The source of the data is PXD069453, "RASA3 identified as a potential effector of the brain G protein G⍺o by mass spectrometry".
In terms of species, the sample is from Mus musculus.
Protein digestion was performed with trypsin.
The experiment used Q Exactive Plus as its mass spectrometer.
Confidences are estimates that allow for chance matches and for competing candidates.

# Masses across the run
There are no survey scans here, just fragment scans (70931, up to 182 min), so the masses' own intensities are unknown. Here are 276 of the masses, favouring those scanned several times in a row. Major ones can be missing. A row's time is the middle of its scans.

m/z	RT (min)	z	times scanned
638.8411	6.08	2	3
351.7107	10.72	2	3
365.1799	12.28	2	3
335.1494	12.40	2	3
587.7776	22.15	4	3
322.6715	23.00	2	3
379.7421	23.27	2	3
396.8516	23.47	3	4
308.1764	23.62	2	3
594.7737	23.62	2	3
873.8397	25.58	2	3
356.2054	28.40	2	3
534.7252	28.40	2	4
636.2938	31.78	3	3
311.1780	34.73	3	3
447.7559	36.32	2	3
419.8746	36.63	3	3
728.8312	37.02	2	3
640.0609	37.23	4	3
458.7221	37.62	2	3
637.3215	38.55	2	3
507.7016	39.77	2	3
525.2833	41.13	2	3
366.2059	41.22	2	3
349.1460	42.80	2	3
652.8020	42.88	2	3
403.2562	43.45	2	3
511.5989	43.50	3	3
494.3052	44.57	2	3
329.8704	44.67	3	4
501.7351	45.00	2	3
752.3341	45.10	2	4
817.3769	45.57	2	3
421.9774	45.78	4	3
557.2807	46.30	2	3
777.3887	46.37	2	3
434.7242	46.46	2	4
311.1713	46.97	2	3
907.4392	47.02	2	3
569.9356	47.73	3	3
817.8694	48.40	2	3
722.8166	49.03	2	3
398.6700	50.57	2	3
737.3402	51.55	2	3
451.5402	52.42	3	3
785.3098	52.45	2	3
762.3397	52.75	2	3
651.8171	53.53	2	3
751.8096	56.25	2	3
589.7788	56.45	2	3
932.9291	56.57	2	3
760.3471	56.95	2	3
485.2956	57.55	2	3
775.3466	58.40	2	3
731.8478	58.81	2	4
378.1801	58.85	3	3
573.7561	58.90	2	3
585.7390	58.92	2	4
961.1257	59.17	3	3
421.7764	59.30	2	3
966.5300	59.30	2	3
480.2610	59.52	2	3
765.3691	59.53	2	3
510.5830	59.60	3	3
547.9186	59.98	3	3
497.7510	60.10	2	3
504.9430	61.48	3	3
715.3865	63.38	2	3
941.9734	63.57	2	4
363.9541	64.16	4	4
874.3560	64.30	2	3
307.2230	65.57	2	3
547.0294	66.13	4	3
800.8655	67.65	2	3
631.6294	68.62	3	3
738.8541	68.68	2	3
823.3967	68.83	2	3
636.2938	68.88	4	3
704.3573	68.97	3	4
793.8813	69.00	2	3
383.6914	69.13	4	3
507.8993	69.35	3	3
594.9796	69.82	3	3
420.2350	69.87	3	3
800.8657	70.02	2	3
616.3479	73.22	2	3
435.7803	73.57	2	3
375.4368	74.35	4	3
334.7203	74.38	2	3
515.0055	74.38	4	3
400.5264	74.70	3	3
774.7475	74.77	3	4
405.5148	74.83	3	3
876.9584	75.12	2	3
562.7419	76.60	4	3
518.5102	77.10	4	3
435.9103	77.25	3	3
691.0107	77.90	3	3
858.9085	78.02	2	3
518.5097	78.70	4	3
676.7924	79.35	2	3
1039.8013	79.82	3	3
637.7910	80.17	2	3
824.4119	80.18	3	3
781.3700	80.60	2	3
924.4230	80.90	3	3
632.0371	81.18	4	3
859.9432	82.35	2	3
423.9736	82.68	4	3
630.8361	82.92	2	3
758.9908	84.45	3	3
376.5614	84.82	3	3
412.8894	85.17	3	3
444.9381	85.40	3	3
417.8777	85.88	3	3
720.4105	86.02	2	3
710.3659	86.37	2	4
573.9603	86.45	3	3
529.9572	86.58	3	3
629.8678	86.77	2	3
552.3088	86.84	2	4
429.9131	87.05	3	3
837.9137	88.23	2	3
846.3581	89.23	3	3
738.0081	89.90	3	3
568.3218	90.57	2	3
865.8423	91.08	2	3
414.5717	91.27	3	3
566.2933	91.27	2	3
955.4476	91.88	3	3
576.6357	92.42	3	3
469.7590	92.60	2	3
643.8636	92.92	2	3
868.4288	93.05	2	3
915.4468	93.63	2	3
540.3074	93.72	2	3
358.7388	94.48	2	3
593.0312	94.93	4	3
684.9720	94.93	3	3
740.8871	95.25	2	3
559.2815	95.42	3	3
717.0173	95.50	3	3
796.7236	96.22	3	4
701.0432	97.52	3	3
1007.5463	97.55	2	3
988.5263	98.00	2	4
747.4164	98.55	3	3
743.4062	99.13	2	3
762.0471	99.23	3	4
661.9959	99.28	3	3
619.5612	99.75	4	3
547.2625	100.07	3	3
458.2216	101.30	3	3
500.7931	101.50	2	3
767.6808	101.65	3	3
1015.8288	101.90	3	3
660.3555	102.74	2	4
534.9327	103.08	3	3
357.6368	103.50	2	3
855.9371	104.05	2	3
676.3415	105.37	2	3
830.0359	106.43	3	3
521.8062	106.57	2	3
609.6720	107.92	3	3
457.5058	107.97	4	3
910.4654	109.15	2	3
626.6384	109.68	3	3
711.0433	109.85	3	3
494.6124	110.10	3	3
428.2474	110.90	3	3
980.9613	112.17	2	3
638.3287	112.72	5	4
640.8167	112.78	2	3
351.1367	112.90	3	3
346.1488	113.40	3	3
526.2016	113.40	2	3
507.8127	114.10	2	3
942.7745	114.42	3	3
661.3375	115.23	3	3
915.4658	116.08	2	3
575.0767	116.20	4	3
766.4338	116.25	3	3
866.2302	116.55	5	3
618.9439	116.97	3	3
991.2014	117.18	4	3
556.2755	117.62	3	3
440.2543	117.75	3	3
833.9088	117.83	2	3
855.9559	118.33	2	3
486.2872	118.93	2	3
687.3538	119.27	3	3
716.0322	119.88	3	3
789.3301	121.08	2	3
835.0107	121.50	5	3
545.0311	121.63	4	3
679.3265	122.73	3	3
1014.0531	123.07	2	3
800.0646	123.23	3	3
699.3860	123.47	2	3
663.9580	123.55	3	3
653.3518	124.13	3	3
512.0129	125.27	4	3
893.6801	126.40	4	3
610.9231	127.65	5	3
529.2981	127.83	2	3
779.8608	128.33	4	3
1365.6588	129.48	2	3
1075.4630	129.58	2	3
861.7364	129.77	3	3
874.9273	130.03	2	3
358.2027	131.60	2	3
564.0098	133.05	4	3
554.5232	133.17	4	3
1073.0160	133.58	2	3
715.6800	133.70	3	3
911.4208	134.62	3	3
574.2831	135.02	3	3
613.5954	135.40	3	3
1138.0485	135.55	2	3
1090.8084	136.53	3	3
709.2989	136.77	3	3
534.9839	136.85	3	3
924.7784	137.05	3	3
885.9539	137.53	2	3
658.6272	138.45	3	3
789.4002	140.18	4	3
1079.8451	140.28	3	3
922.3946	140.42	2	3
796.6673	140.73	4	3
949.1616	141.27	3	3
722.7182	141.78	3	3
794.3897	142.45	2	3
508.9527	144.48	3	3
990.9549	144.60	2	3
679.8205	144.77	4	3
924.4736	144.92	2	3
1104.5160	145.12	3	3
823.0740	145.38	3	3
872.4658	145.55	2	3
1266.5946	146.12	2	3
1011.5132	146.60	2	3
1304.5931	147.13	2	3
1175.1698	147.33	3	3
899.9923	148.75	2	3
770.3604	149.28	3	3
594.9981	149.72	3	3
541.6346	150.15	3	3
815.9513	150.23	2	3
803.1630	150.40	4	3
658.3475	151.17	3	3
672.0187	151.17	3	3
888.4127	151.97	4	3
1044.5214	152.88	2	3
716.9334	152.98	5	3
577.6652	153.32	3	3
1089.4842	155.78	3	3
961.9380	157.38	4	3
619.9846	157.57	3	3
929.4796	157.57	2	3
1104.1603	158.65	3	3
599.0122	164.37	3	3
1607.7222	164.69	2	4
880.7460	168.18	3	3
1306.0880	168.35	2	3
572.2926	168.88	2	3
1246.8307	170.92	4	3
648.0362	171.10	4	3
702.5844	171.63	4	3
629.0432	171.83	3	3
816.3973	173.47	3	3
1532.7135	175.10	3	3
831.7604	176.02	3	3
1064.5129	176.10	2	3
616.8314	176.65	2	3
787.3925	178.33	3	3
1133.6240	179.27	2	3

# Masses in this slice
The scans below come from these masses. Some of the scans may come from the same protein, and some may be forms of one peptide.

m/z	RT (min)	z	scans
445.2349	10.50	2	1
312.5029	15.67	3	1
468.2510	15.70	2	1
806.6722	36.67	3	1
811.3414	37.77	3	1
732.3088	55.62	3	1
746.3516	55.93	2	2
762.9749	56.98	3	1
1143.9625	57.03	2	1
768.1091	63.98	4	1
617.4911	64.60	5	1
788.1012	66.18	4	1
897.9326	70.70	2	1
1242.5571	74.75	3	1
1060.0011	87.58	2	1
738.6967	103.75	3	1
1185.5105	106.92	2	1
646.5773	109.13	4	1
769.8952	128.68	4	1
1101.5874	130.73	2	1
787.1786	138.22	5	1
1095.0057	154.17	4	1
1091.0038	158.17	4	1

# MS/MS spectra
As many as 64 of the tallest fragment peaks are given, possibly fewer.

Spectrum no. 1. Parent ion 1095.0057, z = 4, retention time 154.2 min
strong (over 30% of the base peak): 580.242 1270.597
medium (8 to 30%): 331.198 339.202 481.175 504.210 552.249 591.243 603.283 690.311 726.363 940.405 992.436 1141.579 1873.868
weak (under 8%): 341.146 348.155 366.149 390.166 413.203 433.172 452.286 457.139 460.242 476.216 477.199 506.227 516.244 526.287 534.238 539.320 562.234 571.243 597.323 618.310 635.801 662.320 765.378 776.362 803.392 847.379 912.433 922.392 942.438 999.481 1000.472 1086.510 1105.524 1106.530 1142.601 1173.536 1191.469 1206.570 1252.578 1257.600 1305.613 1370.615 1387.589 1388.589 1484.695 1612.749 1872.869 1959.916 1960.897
Possible sequences:
#1 FAM[Oxidation]DVPVSELAETDENSDPQIISPYENVPSSSFFSAEPSK, good, 90%
From: Ankyrin-2 (Ank2, Q8C8R3)
Peak identities:
331.198,y(3)
339.202,internal PQI
341.146,internal DPQ
348.155,internal SPY
366.149,b(3)
390.166,internal PYE
413.203,internal PVSE
452.286,internal PQII
460.242,y(4)
477.199,internal SPYE
481.175,b(4)
504.210,internal PYEN
506.227,internal YENV
516.244,b(5)-CH4SO
526.287,internal PVSEL
539.320,internal PQIIS
552.249,a(5)
562.234,b(5)-H2O
580.242,b(5)
597.323,internal PVSELA
618.310,y(6)
635.801,y(12)(2+)
765.378,y(7)
776.362,b(7)
992.436,b(9)
999.481,y(9)
1086.510,y(10)
1105.524,b(10)
1106.530,b(10) isotope
1173.536,y(11)
1252.578,y(12)-H2O
1270.597,y(12)
1305.613,b(12)
1612.749,y(15)
1872.869,y(17)
1873.868,y(17) isotope
1959.916,y(18)

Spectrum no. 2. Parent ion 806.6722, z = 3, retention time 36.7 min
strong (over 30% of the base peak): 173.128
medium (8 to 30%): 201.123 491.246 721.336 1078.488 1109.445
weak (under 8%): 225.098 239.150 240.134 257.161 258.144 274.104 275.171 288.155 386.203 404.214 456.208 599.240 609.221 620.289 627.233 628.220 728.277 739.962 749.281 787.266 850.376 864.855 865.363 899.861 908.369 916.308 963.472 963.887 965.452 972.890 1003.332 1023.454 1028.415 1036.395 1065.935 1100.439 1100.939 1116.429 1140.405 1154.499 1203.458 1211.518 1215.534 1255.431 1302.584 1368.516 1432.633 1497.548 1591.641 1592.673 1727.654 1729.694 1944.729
Possible sequences:
#1 TVSGEESHC[Carbamidomethyl]ESHDLETESEQK, firm, 99%
From: Ankyrin-2 (Ank2, Q8C8R3)
Peak identities:
173.128,a(2)
201.123,b(2)
225.098,internal SH
257.161,y(2)-H2O
258.144,y(2)-NH3
274.104,internal SGE
275.171,y(2)
288.155,b(3)
386.203,y(3)-H2O
404.214,y(3)
456.208,b(5)-H2O
491.246,y(4)
620.289,y(5)
721.336,y(6)
728.277,b(13)(2+)
739.962,y(19)(3+)
850.376,y(7)
864.855,y(14)(2+)
865.363,y(14)(2+) isotope
899.861,b(16)(2+)
908.369,y(15)(2+)
963.472,y(8)
963.887,y(16)-H2O(2+)
972.890,y(16)(2+)
1028.415,y(17)-H2O(2+)
1065.935,y(18)(2+)
1078.488,y(9)
1100.439,y(19)-H2O(2+)
1100.939,y(19)-NH3(2+)
1109.445,y(19)(2+)
1116.429,b(10)
1203.458,b(11)
1215.534,y(10)
1302.584,y(11)
1591.641,y(13)

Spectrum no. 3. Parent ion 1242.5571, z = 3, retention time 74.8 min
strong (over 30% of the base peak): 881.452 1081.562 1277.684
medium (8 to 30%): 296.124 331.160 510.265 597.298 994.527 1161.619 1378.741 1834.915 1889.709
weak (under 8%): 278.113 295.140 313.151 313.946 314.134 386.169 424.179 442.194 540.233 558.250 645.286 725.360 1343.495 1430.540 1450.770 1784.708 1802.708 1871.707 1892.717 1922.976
Possible sequences:
#1 ETTQPETC[Carbamidomethyl]DGHGC[Carbamidomethyl]ETVSPSNSATPVSLGVQSPEHK picked at isotope +2, good, 90%
From: Ankyrin-2 (Ank2, Q8C8R3)
Peak identities:
295.140,internal QSP-H2O
313.151,internal QSP
314.134,b(3)-H2O
331.160,internal TTQ
386.169,internal SPSN
442.194,b(4)-H2O
510.265,y(4)
540.233,b(5)-NH3
558.250,internal PSNSAT
597.298,y(5)
725.360,y(6)
881.452,y(8)
994.527,y(9)
1081.562,y(10)
1277.684,y(12)
1378.741,y(13)
1784.708,b(16)-H2O
1802.708,b(16)
1834.915,y(18)
1871.707,b(17)-H2O
1889.709,b(17)

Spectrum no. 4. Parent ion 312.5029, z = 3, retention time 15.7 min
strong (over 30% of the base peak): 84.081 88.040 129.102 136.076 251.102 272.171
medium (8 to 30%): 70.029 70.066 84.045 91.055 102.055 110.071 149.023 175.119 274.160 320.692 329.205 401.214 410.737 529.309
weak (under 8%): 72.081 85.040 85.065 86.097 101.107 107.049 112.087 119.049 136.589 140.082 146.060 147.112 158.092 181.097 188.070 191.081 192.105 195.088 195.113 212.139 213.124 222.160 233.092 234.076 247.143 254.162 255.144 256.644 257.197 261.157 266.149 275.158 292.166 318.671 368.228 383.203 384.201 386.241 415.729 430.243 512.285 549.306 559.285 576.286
Possible sequences:
#1 DYKKEPR, firm, 99%
From: Ankyrin-2 (Ank2, Q8C8R3)
Peak identities:
70.066,imm. P
84.045,imm. E-H2O
84.081,imm. K-NH3
88.040,a(1)
101.107,imm. K
102.055,imm. E
112.087,imm. R-NH3
136.076,imm. Y
136.589,y(2)(2+)
158.092,y(1)-NH3
175.119,y(1)
192.105,y(3)-H2O(2+)
251.102,a(2)
254.162,y(2)-H2O
255.144,y(2)-NH3
256.644,y(4)-NH3(2+)
257.197,internal KK
272.171,y(2)
274.160,y(6)(3+)
292.166,internal YK
320.692,y(5)-NH3(2+)
329.205,y(5)(2+)
368.228,internal KKE-H2O
383.203,y(3)-H2O
386.241,internal KKE
401.214,y(3)
410.737,y(6)(2+)
512.285,y(4)-NH3
529.309,y(4)
549.306,internal YKKE

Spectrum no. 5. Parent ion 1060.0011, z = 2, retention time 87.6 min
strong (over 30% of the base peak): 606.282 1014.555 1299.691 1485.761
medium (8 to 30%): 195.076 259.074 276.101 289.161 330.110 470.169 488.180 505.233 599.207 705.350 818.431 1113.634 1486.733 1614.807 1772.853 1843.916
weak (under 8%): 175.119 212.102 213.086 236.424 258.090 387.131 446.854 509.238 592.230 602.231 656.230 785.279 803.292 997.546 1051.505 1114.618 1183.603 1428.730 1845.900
Possible sequences:
#1 QM[Oxidation]AGTEGEGEVPVLVTSENR, firm, 99%
From: Ankyrin-2 (Ank2, Q8C8R3)
Peak identities:
175.119,y(1)
212.102,b(2)-CH4SO
258.090,b(2)-H2O
259.074,b(2)-NH3
276.101,b(2)
289.161,y(2)
330.110,b(3)-NH3
387.131,b(4)-NH3
488.180,b(5)-NH3
505.233,y(4)
606.282,y(5)
705.350,y(6)
803.292,b(8)-NH3
818.431,y(7)
1014.555,y(9)
1113.634,y(10)
1299.691,y(12)
1428.730,y(13)
1485.761,y(14)
1614.807,y(15)
1772.853,y(17)
1843.916,y(18)

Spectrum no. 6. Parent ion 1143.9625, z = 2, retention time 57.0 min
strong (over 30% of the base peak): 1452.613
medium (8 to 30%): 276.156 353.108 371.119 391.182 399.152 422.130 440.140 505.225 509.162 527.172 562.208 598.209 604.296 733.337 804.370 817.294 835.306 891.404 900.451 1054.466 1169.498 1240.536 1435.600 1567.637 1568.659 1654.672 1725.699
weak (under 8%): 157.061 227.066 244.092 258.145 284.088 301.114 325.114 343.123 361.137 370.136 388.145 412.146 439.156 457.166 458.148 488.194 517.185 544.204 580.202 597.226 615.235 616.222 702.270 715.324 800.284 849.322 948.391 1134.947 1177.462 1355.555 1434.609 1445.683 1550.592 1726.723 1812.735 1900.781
Possible sequences:
#1 QDGSSSASDPDADYSAEVNDEK, firm, 99%
From: Ankyrin-2 (Ank2, Q8C8R3)
Peak identities:
227.066,b(2)-NH3
244.092,b(2)
258.145,y(2)-H2O
276.156,y(2)
284.088,b(3)-NH3
301.114,b(3)
361.137,internal SASD
370.136,b(4)-H2O
371.119,b(4)-NH3
388.145,b(4)
391.182,y(3)
399.152,internal DPDA
457.166,b(5)-H2O
458.148,b(5)-NH3
488.194,y(4)-NH3
505.225,y(4)
544.204,b(6)-H2O
562.208,b(6)
604.296,y(5)
615.235,b(7)-H2O
616.222,b(7)-NH3
702.270,b(8)-H2O
715.324,y(6)-H2O
733.337,y(6)
804.370,y(7)
817.294,b(9)-H2O
835.306,b(9)
891.404,y(8)
1054.466,y(9)
1134.947,precursor-H2O(2+)
1169.498,y(10)
1240.536,y(11)
1355.555,y(12)
1434.609,y(13)-H2O
1435.600,y(13)-NH3
1452.613,y(13)
1567.637,y(14)
1654.672,y(15)
1725.699,y(16)
1812.735,y(17)

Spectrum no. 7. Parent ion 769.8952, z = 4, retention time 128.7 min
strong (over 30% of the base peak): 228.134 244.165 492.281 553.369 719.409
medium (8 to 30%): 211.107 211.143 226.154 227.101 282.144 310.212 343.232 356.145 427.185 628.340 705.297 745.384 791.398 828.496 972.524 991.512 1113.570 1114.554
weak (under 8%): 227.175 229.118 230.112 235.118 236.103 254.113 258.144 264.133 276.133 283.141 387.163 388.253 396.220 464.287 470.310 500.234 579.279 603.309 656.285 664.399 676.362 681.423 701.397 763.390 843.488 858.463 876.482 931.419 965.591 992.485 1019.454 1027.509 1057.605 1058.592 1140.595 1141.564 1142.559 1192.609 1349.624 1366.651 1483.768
Possible sequences:
#1 VQPPSPLPSSIDSNSSPEEATQFQPIVPK, good, 90%
From: Ankyrin-2 (Ank2, Q8C8R3)
Peak identities:
211.107,b(2)-NH3
211.143,internal PL
226.154,y(2)-H2O
227.101,internal PE
228.134,b(2)
229.118,internal ID
230.112,internal TQ
244.165,y(2)
264.133,internal PPS-H2O
276.133,internal QF
282.144,internal PPS
310.212,internal PIV
343.232,y(3)
356.145,internal PEE
492.281,internal PPSPL
500.234,internal PSSID
553.369,y(5)
656.285,internal PEEATQ
664.399,y(6)-NH3
681.423,y(6)
701.397,b(7)-H2O
719.409,b(7)
828.496,y(7)
972.524,b(10)-H2O
1057.605,y(9)
1483.768,y(13)

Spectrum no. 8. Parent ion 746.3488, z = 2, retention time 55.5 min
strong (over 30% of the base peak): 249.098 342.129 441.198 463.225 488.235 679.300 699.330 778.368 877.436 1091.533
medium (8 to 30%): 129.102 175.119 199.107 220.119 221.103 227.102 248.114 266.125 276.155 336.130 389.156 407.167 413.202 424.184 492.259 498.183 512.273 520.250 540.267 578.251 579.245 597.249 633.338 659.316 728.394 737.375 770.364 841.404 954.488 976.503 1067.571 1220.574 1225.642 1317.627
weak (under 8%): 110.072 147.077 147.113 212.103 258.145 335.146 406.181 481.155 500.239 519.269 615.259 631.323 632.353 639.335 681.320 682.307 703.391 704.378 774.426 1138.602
Possible sequences:
#1 SSPEDVVVTN[Deamidated]SSNR, firm, 98%
From: Ankyrin-2 (Ank2, Q8C8R3)
Peak identities:
147.077,a(2)
175.119,y(1)
342.129,internal PED
441.198,internal PEDV
463.225,y(4)
498.183,b(5)-H2O
540.267,internal PEDVV
578.251,y(5)
597.249,b(6)-H2O
615.259,b(6)
639.335,internal PEDVVV
659.316,y(12)(2+)
679.300,y(6)
778.368,y(7)
877.436,y(8)
976.503,y(9)
1091.533,y(10)
1220.574,y(11)
1317.627,y(12)

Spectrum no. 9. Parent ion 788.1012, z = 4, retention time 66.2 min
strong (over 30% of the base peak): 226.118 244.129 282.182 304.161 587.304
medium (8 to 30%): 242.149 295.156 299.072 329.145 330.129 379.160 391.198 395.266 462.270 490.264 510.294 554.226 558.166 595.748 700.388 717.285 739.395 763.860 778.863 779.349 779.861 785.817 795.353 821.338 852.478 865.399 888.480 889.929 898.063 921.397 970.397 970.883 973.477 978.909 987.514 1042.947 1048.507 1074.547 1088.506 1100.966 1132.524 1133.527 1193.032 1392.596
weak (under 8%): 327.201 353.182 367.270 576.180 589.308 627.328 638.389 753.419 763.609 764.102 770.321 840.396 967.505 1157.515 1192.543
Possible sequences:
#1 DVDKPLAIDKDSLAHQDT[Phospho]C[Carbamidomethyl]ENDREER, good, 95%
From: Ankyrin-2 (Ank2, Q8C8R3)
Peak identities:
282.182,internal PLA
295.156,y(4)(2+)
304.161,y(2)
330.129,b(3)
395.266,internal PLAI
510.294,internal PLAID
554.226,y(8)(2+)
589.308,y(4)
595.748,y(9)-H3PO4(2+)
638.389,internal PLAIDK
717.285,y(11)-H3PO4(2+)
739.395,b(7)
763.609,precursor-H3PO4(4+)
763.860,precursor-H3PO4(4+) isotope
785.817,y(12)-H3PO4(2+)
821.338,y(13)-H3PO4(2+)
852.478,b(8)
898.063,y(22)(3+)
921.397,y(15)-H3PO4(2+)
967.505,b(9)
978.909,y(16)-H3PO4(2+)
1042.947,y(17)-H3PO4(2+)
1157.515,b(20)-H2O(2+)
1192.543,y(20)-H3PO4(2+)

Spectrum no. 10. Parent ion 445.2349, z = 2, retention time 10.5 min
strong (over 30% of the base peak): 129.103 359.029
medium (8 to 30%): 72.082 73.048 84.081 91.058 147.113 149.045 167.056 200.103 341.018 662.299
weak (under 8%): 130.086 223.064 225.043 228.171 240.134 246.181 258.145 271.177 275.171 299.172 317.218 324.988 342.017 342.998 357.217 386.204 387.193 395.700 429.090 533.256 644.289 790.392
Possible sequences:
#1 VKEEEQK, firm, 99%
From: Ankyrin-2 (Ank2, Q8C8R3) (or a close relative)
Peak identities:
72.082,imm. V
84.081,imm. K-NH3
129.103,y(1)-H2O
130.086,y(1)-NH3
147.113,y(1)
228.171,b(2)
258.145,y(2)-NH3
275.171,y(2)
357.217,b(3)
386.204,y(3)-H2O
395.700,y(6)(2+)
533.256,y(4)
644.289,y(5)-H2O
662.299,y(5)
790.392,y(6)

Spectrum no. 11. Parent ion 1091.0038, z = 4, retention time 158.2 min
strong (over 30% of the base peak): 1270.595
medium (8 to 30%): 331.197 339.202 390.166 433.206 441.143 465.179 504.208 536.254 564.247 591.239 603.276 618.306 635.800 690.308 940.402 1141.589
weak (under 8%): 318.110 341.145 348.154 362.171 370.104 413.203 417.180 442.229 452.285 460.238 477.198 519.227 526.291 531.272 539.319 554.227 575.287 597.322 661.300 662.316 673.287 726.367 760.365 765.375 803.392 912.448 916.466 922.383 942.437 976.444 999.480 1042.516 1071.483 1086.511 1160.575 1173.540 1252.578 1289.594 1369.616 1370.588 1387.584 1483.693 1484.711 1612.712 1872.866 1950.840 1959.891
Compared with scan 1, this peptide measures about 16.01 Da lighter. Recurring here: that scan's y(7), y(9), y(10), y(11), y(12), y(12)(2+), y(17) and y(18). Shifted by that mass: scan 1's b(4) to 465.179, b(5) to 564.247, b(7) to 760.365, b(9) to 976.444, b(12) to 1289.594.
Possible sequences:
#1 FAMDVPVSELAETDENSDPQIISPYENVPSSSFFSAEPSK, firm, 99%
From: Ankyrin-2 (Ank2, Q8C8R3)
Peak identities:
318.110,internal AMD
331.197,y(3)
339.202,internal PQI
341.145,internal DPQ
348.154,internal SPY
390.166,internal PYE
413.203,internal PVSE
417.180,internal AMDV
442.229,y(4)-H2O
452.285,internal PQII
460.238,y(4)
465.179,b(4)
477.198,internal SPYE
504.208,internal PYEN
531.272,y(5)
536.254,a(5)
539.319,internal PQIIS
564.247,b(5)
597.322,internal PVSELA
603.276,internal PYENV
618.306,y(6)
635.800,y(12)(2+)
661.300,b(6)
760.365,b(7)
765.375,y(7)
912.448,y(8)
976.444,b(9)
999.480,y(9)
1086.511,y(10)
1160.575,b(11)
1173.540,y(11)
1252.578,y(12)-H2O
1270.595,y(12)
1289.594,b(12)
1483.693,y(14)
1872.866,y(17)
1950.840,b(18)
1959.891,y(18)

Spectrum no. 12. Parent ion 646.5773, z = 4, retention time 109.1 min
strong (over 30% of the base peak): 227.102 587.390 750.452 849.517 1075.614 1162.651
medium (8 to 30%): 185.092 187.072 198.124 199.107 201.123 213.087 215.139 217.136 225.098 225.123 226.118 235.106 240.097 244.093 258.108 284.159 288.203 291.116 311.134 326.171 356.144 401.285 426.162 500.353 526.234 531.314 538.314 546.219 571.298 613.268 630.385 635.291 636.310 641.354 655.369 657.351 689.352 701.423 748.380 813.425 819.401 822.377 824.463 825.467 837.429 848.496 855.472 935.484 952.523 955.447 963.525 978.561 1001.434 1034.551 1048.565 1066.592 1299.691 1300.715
Possible sequences:
#1 [Acetyl]-IQTDTC[Carbamidomethyl]HSTVVHSPEVYSVIIR, good, 85%
From: Ankyrin-2 (Ank2, Q8C8R3)
Peak identities:
284.159,b(2)
288.203,y(2)
326.171,internal PEV
401.285,y(3)
500.353,y(4)
538.314,y(9)(2+)
587.390,y(5)
641.354,y(11)-H2O(2+)
750.452,y(6)
849.517,y(7)
978.561,y(8)
1075.614,y(9)
1162.651,y(10)
1299.691,y(11)

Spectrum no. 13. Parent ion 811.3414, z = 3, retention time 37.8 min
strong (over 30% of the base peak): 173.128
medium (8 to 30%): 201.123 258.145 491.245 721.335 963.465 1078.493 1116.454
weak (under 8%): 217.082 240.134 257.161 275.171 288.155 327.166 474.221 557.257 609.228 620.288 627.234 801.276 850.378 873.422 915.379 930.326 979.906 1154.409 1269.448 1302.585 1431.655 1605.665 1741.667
Against scan 2, the neutral mass is about 14.01 Da heavier. Recurring here: that scan's y(2), y(4), y(5), y(6), y(7), y(8), y(9) and y(11). Moved by the same mass, divided by the ion's charge: scan 2's y(13) to 1605.665, y(15)(2+) to 915.379, y(16)(2+) to 979.906, y(19)(2+) to 1116.454.
Possible sequences:
#1 TVSGEESHC[Carbamidomethyl]E[Methyl]SHDLETESEQK, good, 85%
From: Ankyrin-2 (Ank2, Q8C8R3)
Peak identities:
173.128,a(2)
201.123,b(2)
217.082,internal ES
257.161,y(2)-H2O
258.145,y(2)-NH3
275.171,y(2)
288.155,b(3)
327.166,b(4)-H2O
474.221,b(5)
491.245,y(4)
620.288,y(5)
721.335,y(6)
850.378,y(7)
915.379,y(15)(2+)
963.465,y(8)
979.906,y(16)(2+)
1078.493,y(9)
1116.454,y(19)(2+)
1302.585,y(11)
1605.665,y(13)

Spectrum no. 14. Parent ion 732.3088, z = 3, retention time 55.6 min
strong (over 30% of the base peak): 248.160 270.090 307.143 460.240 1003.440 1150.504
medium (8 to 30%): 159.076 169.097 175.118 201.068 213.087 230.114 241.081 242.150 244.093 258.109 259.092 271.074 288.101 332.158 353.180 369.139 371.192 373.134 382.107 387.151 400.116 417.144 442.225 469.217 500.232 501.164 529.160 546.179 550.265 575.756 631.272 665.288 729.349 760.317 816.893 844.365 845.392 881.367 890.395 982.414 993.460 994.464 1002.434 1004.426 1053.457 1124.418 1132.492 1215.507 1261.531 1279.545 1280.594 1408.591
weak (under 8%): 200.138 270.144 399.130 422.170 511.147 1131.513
Possible sequences:
#1 [Acetyl]-MNEEIQEEPATSEDKDC[Carbamidomethyl]K, tentative, 55%
From: Ankyrin-2 (Ank2, Q8C8R3), if the peptide is right
Peak identities:
169.097,internal PA
230.114,internal QE-CO
241.081,internal EE-H2O
242.150,internal IQ
244.093,internal NE
258.109,internal QE
259.092,internal EE
270.090,b(2)-H2O
270.144,internal PAT
271.074,b(2)-NH3
288.101,b(2)
307.143,y(2)
353.180,internal EIQ-H2O
369.139,internal QEE-H2O
371.192,internal EIQ
373.134,internal NEE
387.151,internal QEE
399.130,b(3)-H2O
400.116,b(3)-NH3
417.144,b(3)
422.170,y(3)
500.232,internal EEIQ
529.160,b(4)-NH3
550.265,y(4)
575.756,y(10)(2+)
631.272,y(11)-H2O(2+)
665.288,y(5)
760.317,y(13)-NH3(2+)
881.367,y(7)
982.414,y(8)
1002.434,y(17)-H2O(2+)
1053.457,y(9)
1132.492,y(10)-H2O
1150.504,y(10)
1261.531,y(11)-H2O
1279.545,y(11)
1408.591,y(12)

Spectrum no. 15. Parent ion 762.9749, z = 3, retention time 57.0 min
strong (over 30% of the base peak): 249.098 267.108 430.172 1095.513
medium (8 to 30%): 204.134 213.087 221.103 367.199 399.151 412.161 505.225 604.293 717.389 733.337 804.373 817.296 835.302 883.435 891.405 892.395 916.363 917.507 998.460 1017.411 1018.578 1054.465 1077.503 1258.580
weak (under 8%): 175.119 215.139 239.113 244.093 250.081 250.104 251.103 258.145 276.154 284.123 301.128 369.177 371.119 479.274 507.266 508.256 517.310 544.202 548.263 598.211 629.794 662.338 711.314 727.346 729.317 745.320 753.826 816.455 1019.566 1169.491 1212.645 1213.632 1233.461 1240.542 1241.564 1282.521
Same neutral mass as scan 6, in a different charge state and at about the same time. Recurring here: scan 6's y(4), y(5), y(6), y(7), y(8), y(9), y(10) and y(11).
Possible sequences:
#1 QDGSSSASDPDADYSAEVNDEK, firm, 99%
From: Ankyrin-2 (Ank2, Q8C8R3)
Peak identities:
244.093,b(2)
258.145,y(2)-H2O
276.154,y(2)
371.119,b(4)-NH3
505.225,y(4)
544.202,b(6)-H2O
604.293,y(5)
733.337,y(6)
804.373,y(7)
817.296,b(9)-H2O
835.302,b(9)
891.405,y(8)
1054.465,y(9)
1169.491,y(10)
1233.461,b(13)
1240.542,y(11)

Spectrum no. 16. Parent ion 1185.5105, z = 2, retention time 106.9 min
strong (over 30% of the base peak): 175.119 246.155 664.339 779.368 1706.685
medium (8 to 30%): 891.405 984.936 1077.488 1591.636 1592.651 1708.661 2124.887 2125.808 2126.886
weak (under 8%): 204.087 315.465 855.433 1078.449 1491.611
Possible sequences:
#1 TDADADSWSEIREDDAAFEAR, good, 90%
From: Ankyrin-2 (Ank2, Q8C8R3)
Peak identities:
175.119,y(1)
246.155,y(2)
664.339,y(6)
779.368,y(7)
891.405,y(15)(2+)
1077.488,y(19)(2+)
1591.636,b(14)
1706.685,b(15)
2124.887,b(19)

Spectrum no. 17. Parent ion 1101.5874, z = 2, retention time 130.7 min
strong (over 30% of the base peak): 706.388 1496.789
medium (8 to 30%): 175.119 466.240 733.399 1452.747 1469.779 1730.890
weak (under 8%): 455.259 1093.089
Possible sequences:
#1 [Gln->pyro-Glu]-QTPRPAVPGPVGQLDFSPVTR, good, 90%
From: Ankyrin-2 (Ank2, Q8C8R3)
Peak identities:
175.119,y(1)
455.259,y(4)-NH3
466.240,b(4)
706.388,y(6)
733.399,b(7)
1452.747,y(14)-NH3
1469.779,y(14)
1496.789,b(15)
1730.890,b(17)

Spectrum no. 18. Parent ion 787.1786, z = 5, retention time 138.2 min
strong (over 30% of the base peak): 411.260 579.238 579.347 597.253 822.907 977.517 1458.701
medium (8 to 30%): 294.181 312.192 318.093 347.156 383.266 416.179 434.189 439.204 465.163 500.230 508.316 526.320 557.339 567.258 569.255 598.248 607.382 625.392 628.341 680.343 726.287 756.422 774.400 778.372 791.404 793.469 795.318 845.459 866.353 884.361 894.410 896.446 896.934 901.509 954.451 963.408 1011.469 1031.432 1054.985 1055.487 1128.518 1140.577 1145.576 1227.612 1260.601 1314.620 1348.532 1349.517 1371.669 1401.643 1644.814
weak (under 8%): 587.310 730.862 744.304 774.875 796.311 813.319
Possible sequences:
#1 TLPTLVPAPPSAEDESAFSDDFPSSLDEDSKEGGAKPK, good, 90%
From: Ankyrin-2 (Ank2, Q8C8R3)
Peak identities:
294.181,b(3)-H2O
312.192,b(3)
318.093,internal SDD
411.260,internal PTLV
465.163,internal FSDD
508.316,b(5)-H2O
526.320,b(5)
557.339,y(6)
579.347,internal PTLVPA
597.253,internal PPSAED
607.382,b(6)-H2O
625.392,b(6)
730.862,y(14)(2+)
793.469,b(8)
822.907,y(16)(2+)
896.446,y(17)(2+)
901.509,y(9)
1011.469,y(19)(2+)
1054.985,y(20)(2+)
1055.487,y(20)(2+) isotope
1128.518,y(21)(2+)
1145.576,y(11)
1260.601,y(12)
1644.814,y(16)

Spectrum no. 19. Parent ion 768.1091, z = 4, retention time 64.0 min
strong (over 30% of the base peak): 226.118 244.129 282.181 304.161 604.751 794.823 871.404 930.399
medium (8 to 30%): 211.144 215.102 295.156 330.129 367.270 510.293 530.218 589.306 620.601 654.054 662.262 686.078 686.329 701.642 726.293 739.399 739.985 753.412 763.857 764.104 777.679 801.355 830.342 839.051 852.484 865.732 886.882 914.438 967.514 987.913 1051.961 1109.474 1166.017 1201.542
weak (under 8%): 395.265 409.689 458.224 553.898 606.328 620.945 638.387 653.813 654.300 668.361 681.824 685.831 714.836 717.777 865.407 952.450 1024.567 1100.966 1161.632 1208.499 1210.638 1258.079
Compared with scan 9, this peptide measures about 79.97 Da lighter. Recurring here: scan 9's b(3), b(7), b(8), b(9), y(2), y(4) and y(4)(2+). Moved by the same mass, divided by the ion's charge: that scan's y(22)(3+) to 871.404.
Possible sequences:
#1 DVDKPLAIDKDSLAHQDTC[Carbamidomethyl]ENDREER, firm, 99%
From: Ankyrin-2 (Ank2, Q8C8R3)
Peak identities:
211.144,internal PL
215.102,b(2)
244.129,internal DK
282.181,internal PLA
295.156,y(4)(2+)
304.161,y(2)
330.129,b(3)
395.265,internal PLAI
409.689,y(6)(2+)
458.224,b(4)
510.293,internal PLAID
530.218,y(12)(3+)
553.898,y(13)(3+)
589.306,y(4)
604.751,y(9)(2+)
620.601,y(15)(3+)
638.387,internal PLAIDK
662.262,y(10)(2+)
668.361,b(6)
685.831,y(23)(4+)
686.078,y(23)(4+) isotope
686.329,y(23)(4+) 2nd isotope
701.642,y(17)(3+)
717.777,y(11)-NH3(2+)
726.293,y(11)(2+)
739.399,b(7)
739.985,y(18)(3+)
763.857,precursor-NH3(4+)
764.104,precursor-NH3(4+) isotope
777.679,y(19)(3+)
794.823,y(12)(2+)
801.355,y(20)(3+)
830.342,y(13)(2+)
839.051,y(21)(3+)
852.484,b(8)
871.404,y(22)(3+)
886.882,y(14)(2+)
930.399,y(15)(2+)
952.450,y(24)(3+)
967.514,b(9)
987.913,y(16)(2+)
1051.961,y(17)(2+)
1100.966,y(18)-NH3(2+)
1109.474,y(18)(2+)
1166.017,y(19)(2+)
1201.542,y(20)(2+)
1208.499,y(9)
1210.638,b(11)
1258.079,y(21)(2+)

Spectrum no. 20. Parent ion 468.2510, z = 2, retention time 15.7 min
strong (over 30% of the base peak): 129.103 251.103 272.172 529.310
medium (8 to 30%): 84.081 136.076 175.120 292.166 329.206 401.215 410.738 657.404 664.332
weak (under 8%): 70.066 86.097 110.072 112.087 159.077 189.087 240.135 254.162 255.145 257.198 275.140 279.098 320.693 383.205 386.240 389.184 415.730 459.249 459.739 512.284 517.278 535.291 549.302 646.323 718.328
The same neutral mass as scan 4, at another charge and at about the same time. Recurring here: scan 4's y(1), y(2), y(3), y(4), y(5)(2+) and y(6)(2+).
Possible sequences:
#1 DYKKEPR, firm, 99%
From: Ankyrin-2 (Ank2, Q8C8R3)
Peak identities:
70.066,imm. P
84.081,imm. K-NH3
112.087,imm. R-NH3
136.076,imm. Y
175.120,y(1)
251.103,a(2)
254.162,y(2)-H2O
255.145,y(2)-NH3
257.198,internal KK
272.172,y(2)
279.098,b(2)
292.166,internal YK
320.693,y(5)-NH3(2+)
329.206,y(5)(2+)
383.205,y(3)-H2O
386.240,internal KKE
389.184,b(3)-H2O
401.215,y(3)
410.738,y(6)(2+)
459.249,precursor-H2O(2+)
459.739,precursor-NH3(2+)
512.284,y(4)-NH3
517.278,b(4)-H2O
529.310,y(4)
535.291,b(4)
549.302,internal YKKE
646.323,b(5)-H2O
657.404,y(5)
664.332,b(5)

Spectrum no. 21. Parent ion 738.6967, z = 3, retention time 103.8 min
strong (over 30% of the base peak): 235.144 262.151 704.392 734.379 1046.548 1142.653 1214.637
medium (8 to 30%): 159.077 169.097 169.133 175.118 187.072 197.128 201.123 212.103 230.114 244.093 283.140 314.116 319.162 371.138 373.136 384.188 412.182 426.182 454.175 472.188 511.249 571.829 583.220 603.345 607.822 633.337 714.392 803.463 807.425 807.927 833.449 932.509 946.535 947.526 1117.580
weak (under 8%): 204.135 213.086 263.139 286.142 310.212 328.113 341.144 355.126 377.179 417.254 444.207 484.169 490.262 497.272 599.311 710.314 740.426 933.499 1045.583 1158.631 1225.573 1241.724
Possible sequences:
#1 [Gln->pyro-Glu]-QMAGTEGEGEVPVLVTSENRK, firm, 99%
From: Ankyrin-2 (Ank2, Q8C8R3)
Peak identities:
212.103,internal AGT-H2O
230.114,internal AGT
244.093,internal GEG
286.142,internal GEV
310.212,internal PVL
314.116,b(3)
371.138,b(4)
373.136,internal EGEG
417.254,y(3)
454.175,b(5)-H2O
472.188,b(5)
571.829,y(10)(2+)
583.220,b(6)-H2O
633.337,y(5)
714.392,y(13)(2+)
734.379,y(6)
807.425,y(15)(2+)
807.927,y(15)(2+) isotope
833.449,y(7)
946.535,y(8)
1045.583,y(9)
1142.653,y(10)
1241.724,y(11)

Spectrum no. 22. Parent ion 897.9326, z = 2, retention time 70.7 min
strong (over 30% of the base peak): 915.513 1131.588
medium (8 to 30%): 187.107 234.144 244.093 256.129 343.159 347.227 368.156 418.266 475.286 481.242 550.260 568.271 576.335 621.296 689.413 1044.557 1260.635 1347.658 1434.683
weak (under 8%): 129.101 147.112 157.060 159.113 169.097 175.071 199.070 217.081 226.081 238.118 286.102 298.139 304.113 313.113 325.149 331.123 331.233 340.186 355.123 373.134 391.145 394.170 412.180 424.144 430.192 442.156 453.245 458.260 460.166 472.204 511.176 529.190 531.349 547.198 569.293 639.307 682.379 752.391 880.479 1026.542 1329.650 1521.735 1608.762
Possible sequences:
#1 VSSSSSESEPELTQLSK, firm, 99%
From: Ankyrin-2 (Ank2, Q8C8R3)
Peak identities:
129.101,y(1)-H2O
147.112,y(1)
157.060,internal SS-H2O
159.113,a(2)
169.097,b(2)-H2O
175.071,internal SS
187.107,b(2)
199.070,internal SE-H2O
217.081,internal SE
234.144,y(2)
256.129,b(3)-H2O
286.102,internal SSE-H2O
304.113,internal SSE
340.186,internal PEL
343.159,b(4)-H2O
347.227,y(3)
391.145,internal SSSE
430.192,b(5)-H2O
458.260,y(8)(2+)
475.286,y(4)
569.293,internal PELTQ
576.335,y(5)
682.379,internal PELTQL
689.413,y(6)
915.513,y(8)
1026.542,y(9)-H2O
1044.557,y(9)
1131.588,y(10)
1260.635,y(11)
1329.650,y(12)-H2O
1347.658,y(12)
1434.683,y(13)
1521.735,y(14)
1608.762,y(15)

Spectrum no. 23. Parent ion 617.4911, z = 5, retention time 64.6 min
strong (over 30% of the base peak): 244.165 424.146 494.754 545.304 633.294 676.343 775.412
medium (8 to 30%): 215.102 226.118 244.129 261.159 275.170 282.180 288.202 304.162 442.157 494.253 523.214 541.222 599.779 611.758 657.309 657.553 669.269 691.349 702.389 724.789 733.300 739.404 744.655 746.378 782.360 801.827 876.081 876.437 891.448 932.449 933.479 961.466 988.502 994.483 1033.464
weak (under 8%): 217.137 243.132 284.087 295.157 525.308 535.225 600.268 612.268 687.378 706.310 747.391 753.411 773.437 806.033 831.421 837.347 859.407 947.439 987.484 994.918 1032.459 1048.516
Relative to scan 19, this peptide measures about 14.01 Da heavier. The peaks in common include that scan's b(2), b(7), y(2) and y(4)(2+). Shifted by that mass, divided by the ion's charge: that scan's y(9)(2+) to 611.758, y(10)(2+) to 669.269, y(11)(2+) to 733.300, y(12)(2+) to 801.827, y(13)(2+) to 837.347.
Possible sequences:
#1 DVDKPLAIDKDSLAHQDTC[Propionamide]ENDREER, fair, 65%
From: Ankyrin-2 (Ank2, Q8C8R3), if the peptide is right
Peak identities:
215.102,b(2)
295.157,y(4)(2+)
304.162,y(2)
611.758,y(9)(2+)
669.269,y(10)(2+)
706.310,y(17)(3+)
724.789,y(11)-NH3(2+)
733.300,y(11)(2+)
739.404,b(7)
744.655,y(18)(3+)
782.360,y(19)(3+)
801.827,y(12)(2+)
806.033,y(20)(3+)
837.347,y(13)(2+)
876.081,y(22)(3+)
994.918,y(16)(2+)

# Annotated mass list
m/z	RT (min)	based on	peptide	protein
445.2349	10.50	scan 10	VKEEEQK	Ank2 (or a close relative)
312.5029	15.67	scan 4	DYKKEPR	Ank2
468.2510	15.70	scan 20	DYKKEPR	Ank2
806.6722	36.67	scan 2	TVSGEESHC[Carbamidomethyl]ESHDLETESEQK	Ank2
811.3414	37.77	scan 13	TVSGEESHC[Carbamidomethyl]E[Methyl]SHDLETESEQK	Ank2
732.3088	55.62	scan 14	[Acetyl]-MNEEIQEEPATSEDKDC[Carbamidomethyl]K (uncertain)	Ank2, if the peptide is right
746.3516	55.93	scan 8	SSPEDVVVTN[Deamidated]SSNR	Ank2
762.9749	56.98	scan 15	QDGSSSASDPDADYSAEVNDEK	Ank2
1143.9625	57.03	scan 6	QDGSSSASDPDADYSAEVNDEK	Ank2
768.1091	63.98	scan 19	DVDKPLAIDKDSLAHQDTC[Carbamidomethyl]ENDREER	Ank2
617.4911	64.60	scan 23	DVDKPLAIDKDSLAHQDTC[Propionamide]ENDREER (uncertain)	Ank2, if the peptide is right
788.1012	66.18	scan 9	DVDKPLAIDKDSLAHQDT[Phospho]C[Carbamidomethyl]ENDREER	Ank2
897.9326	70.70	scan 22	VSSSSSESEPELTQLSK	Ank2
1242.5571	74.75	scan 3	ETTQPETC[Carbamidomethyl]DGHGC[Carbamidomethyl]ETVSPSNSATPVSLGVQSPEHK picked at isotope +2	Ank2
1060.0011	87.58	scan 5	QM[Oxidation]AGTEGEGEVPVLVTSENR	Ank2
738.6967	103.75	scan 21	[Gln->pyro-Glu]-QMAGTEGEGEVPVLVTSENRK	Ank2
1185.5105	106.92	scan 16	TDADADSWSEIREDDAAFEAR	Ank2
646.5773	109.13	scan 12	[Acetyl]-IQTDTC[Carbamidomethyl]HSTVVHSPEVYSVIIR	Ank2
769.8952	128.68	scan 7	VQPPSPLPSSIDSNSSPEEATQFQPIVPK	Ank2
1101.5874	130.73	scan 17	[Gln->pyro-Glu]-QTPRPAVPGPVGQLDFSPVTR	Ank2
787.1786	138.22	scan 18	TLPTLVPAPPSAEDESAFSDDFPSSLDEDSKEGGAKPK	Ank2
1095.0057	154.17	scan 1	FAM[Oxidation]DVPVSELAETDENSDPQIISPYENVPSSSFFSAEPSK	Ank2
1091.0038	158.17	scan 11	FAMDVPVSELAETDENSDPQIISPYENVPSSSFFSAEPSK	Ank2

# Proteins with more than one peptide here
- Scans 1, 2, 3, 4, 5, 6, 7, 8, 9, 10, 11, 12, 13, 15, 16, 17, 18, 19, 20, 21 and 22: 16 peptides of Ankyrin-2 (Ank2, Q8C8R3). These scans cover residues 2569-2635, 2649-2677, 2725-2785, 2861-2957, 2995-3022, 3196-3216 and 3261-3298 of its 3898 residues. 1 of the peptides could also come from a close relative. Scans 14 and 23 may belong here too.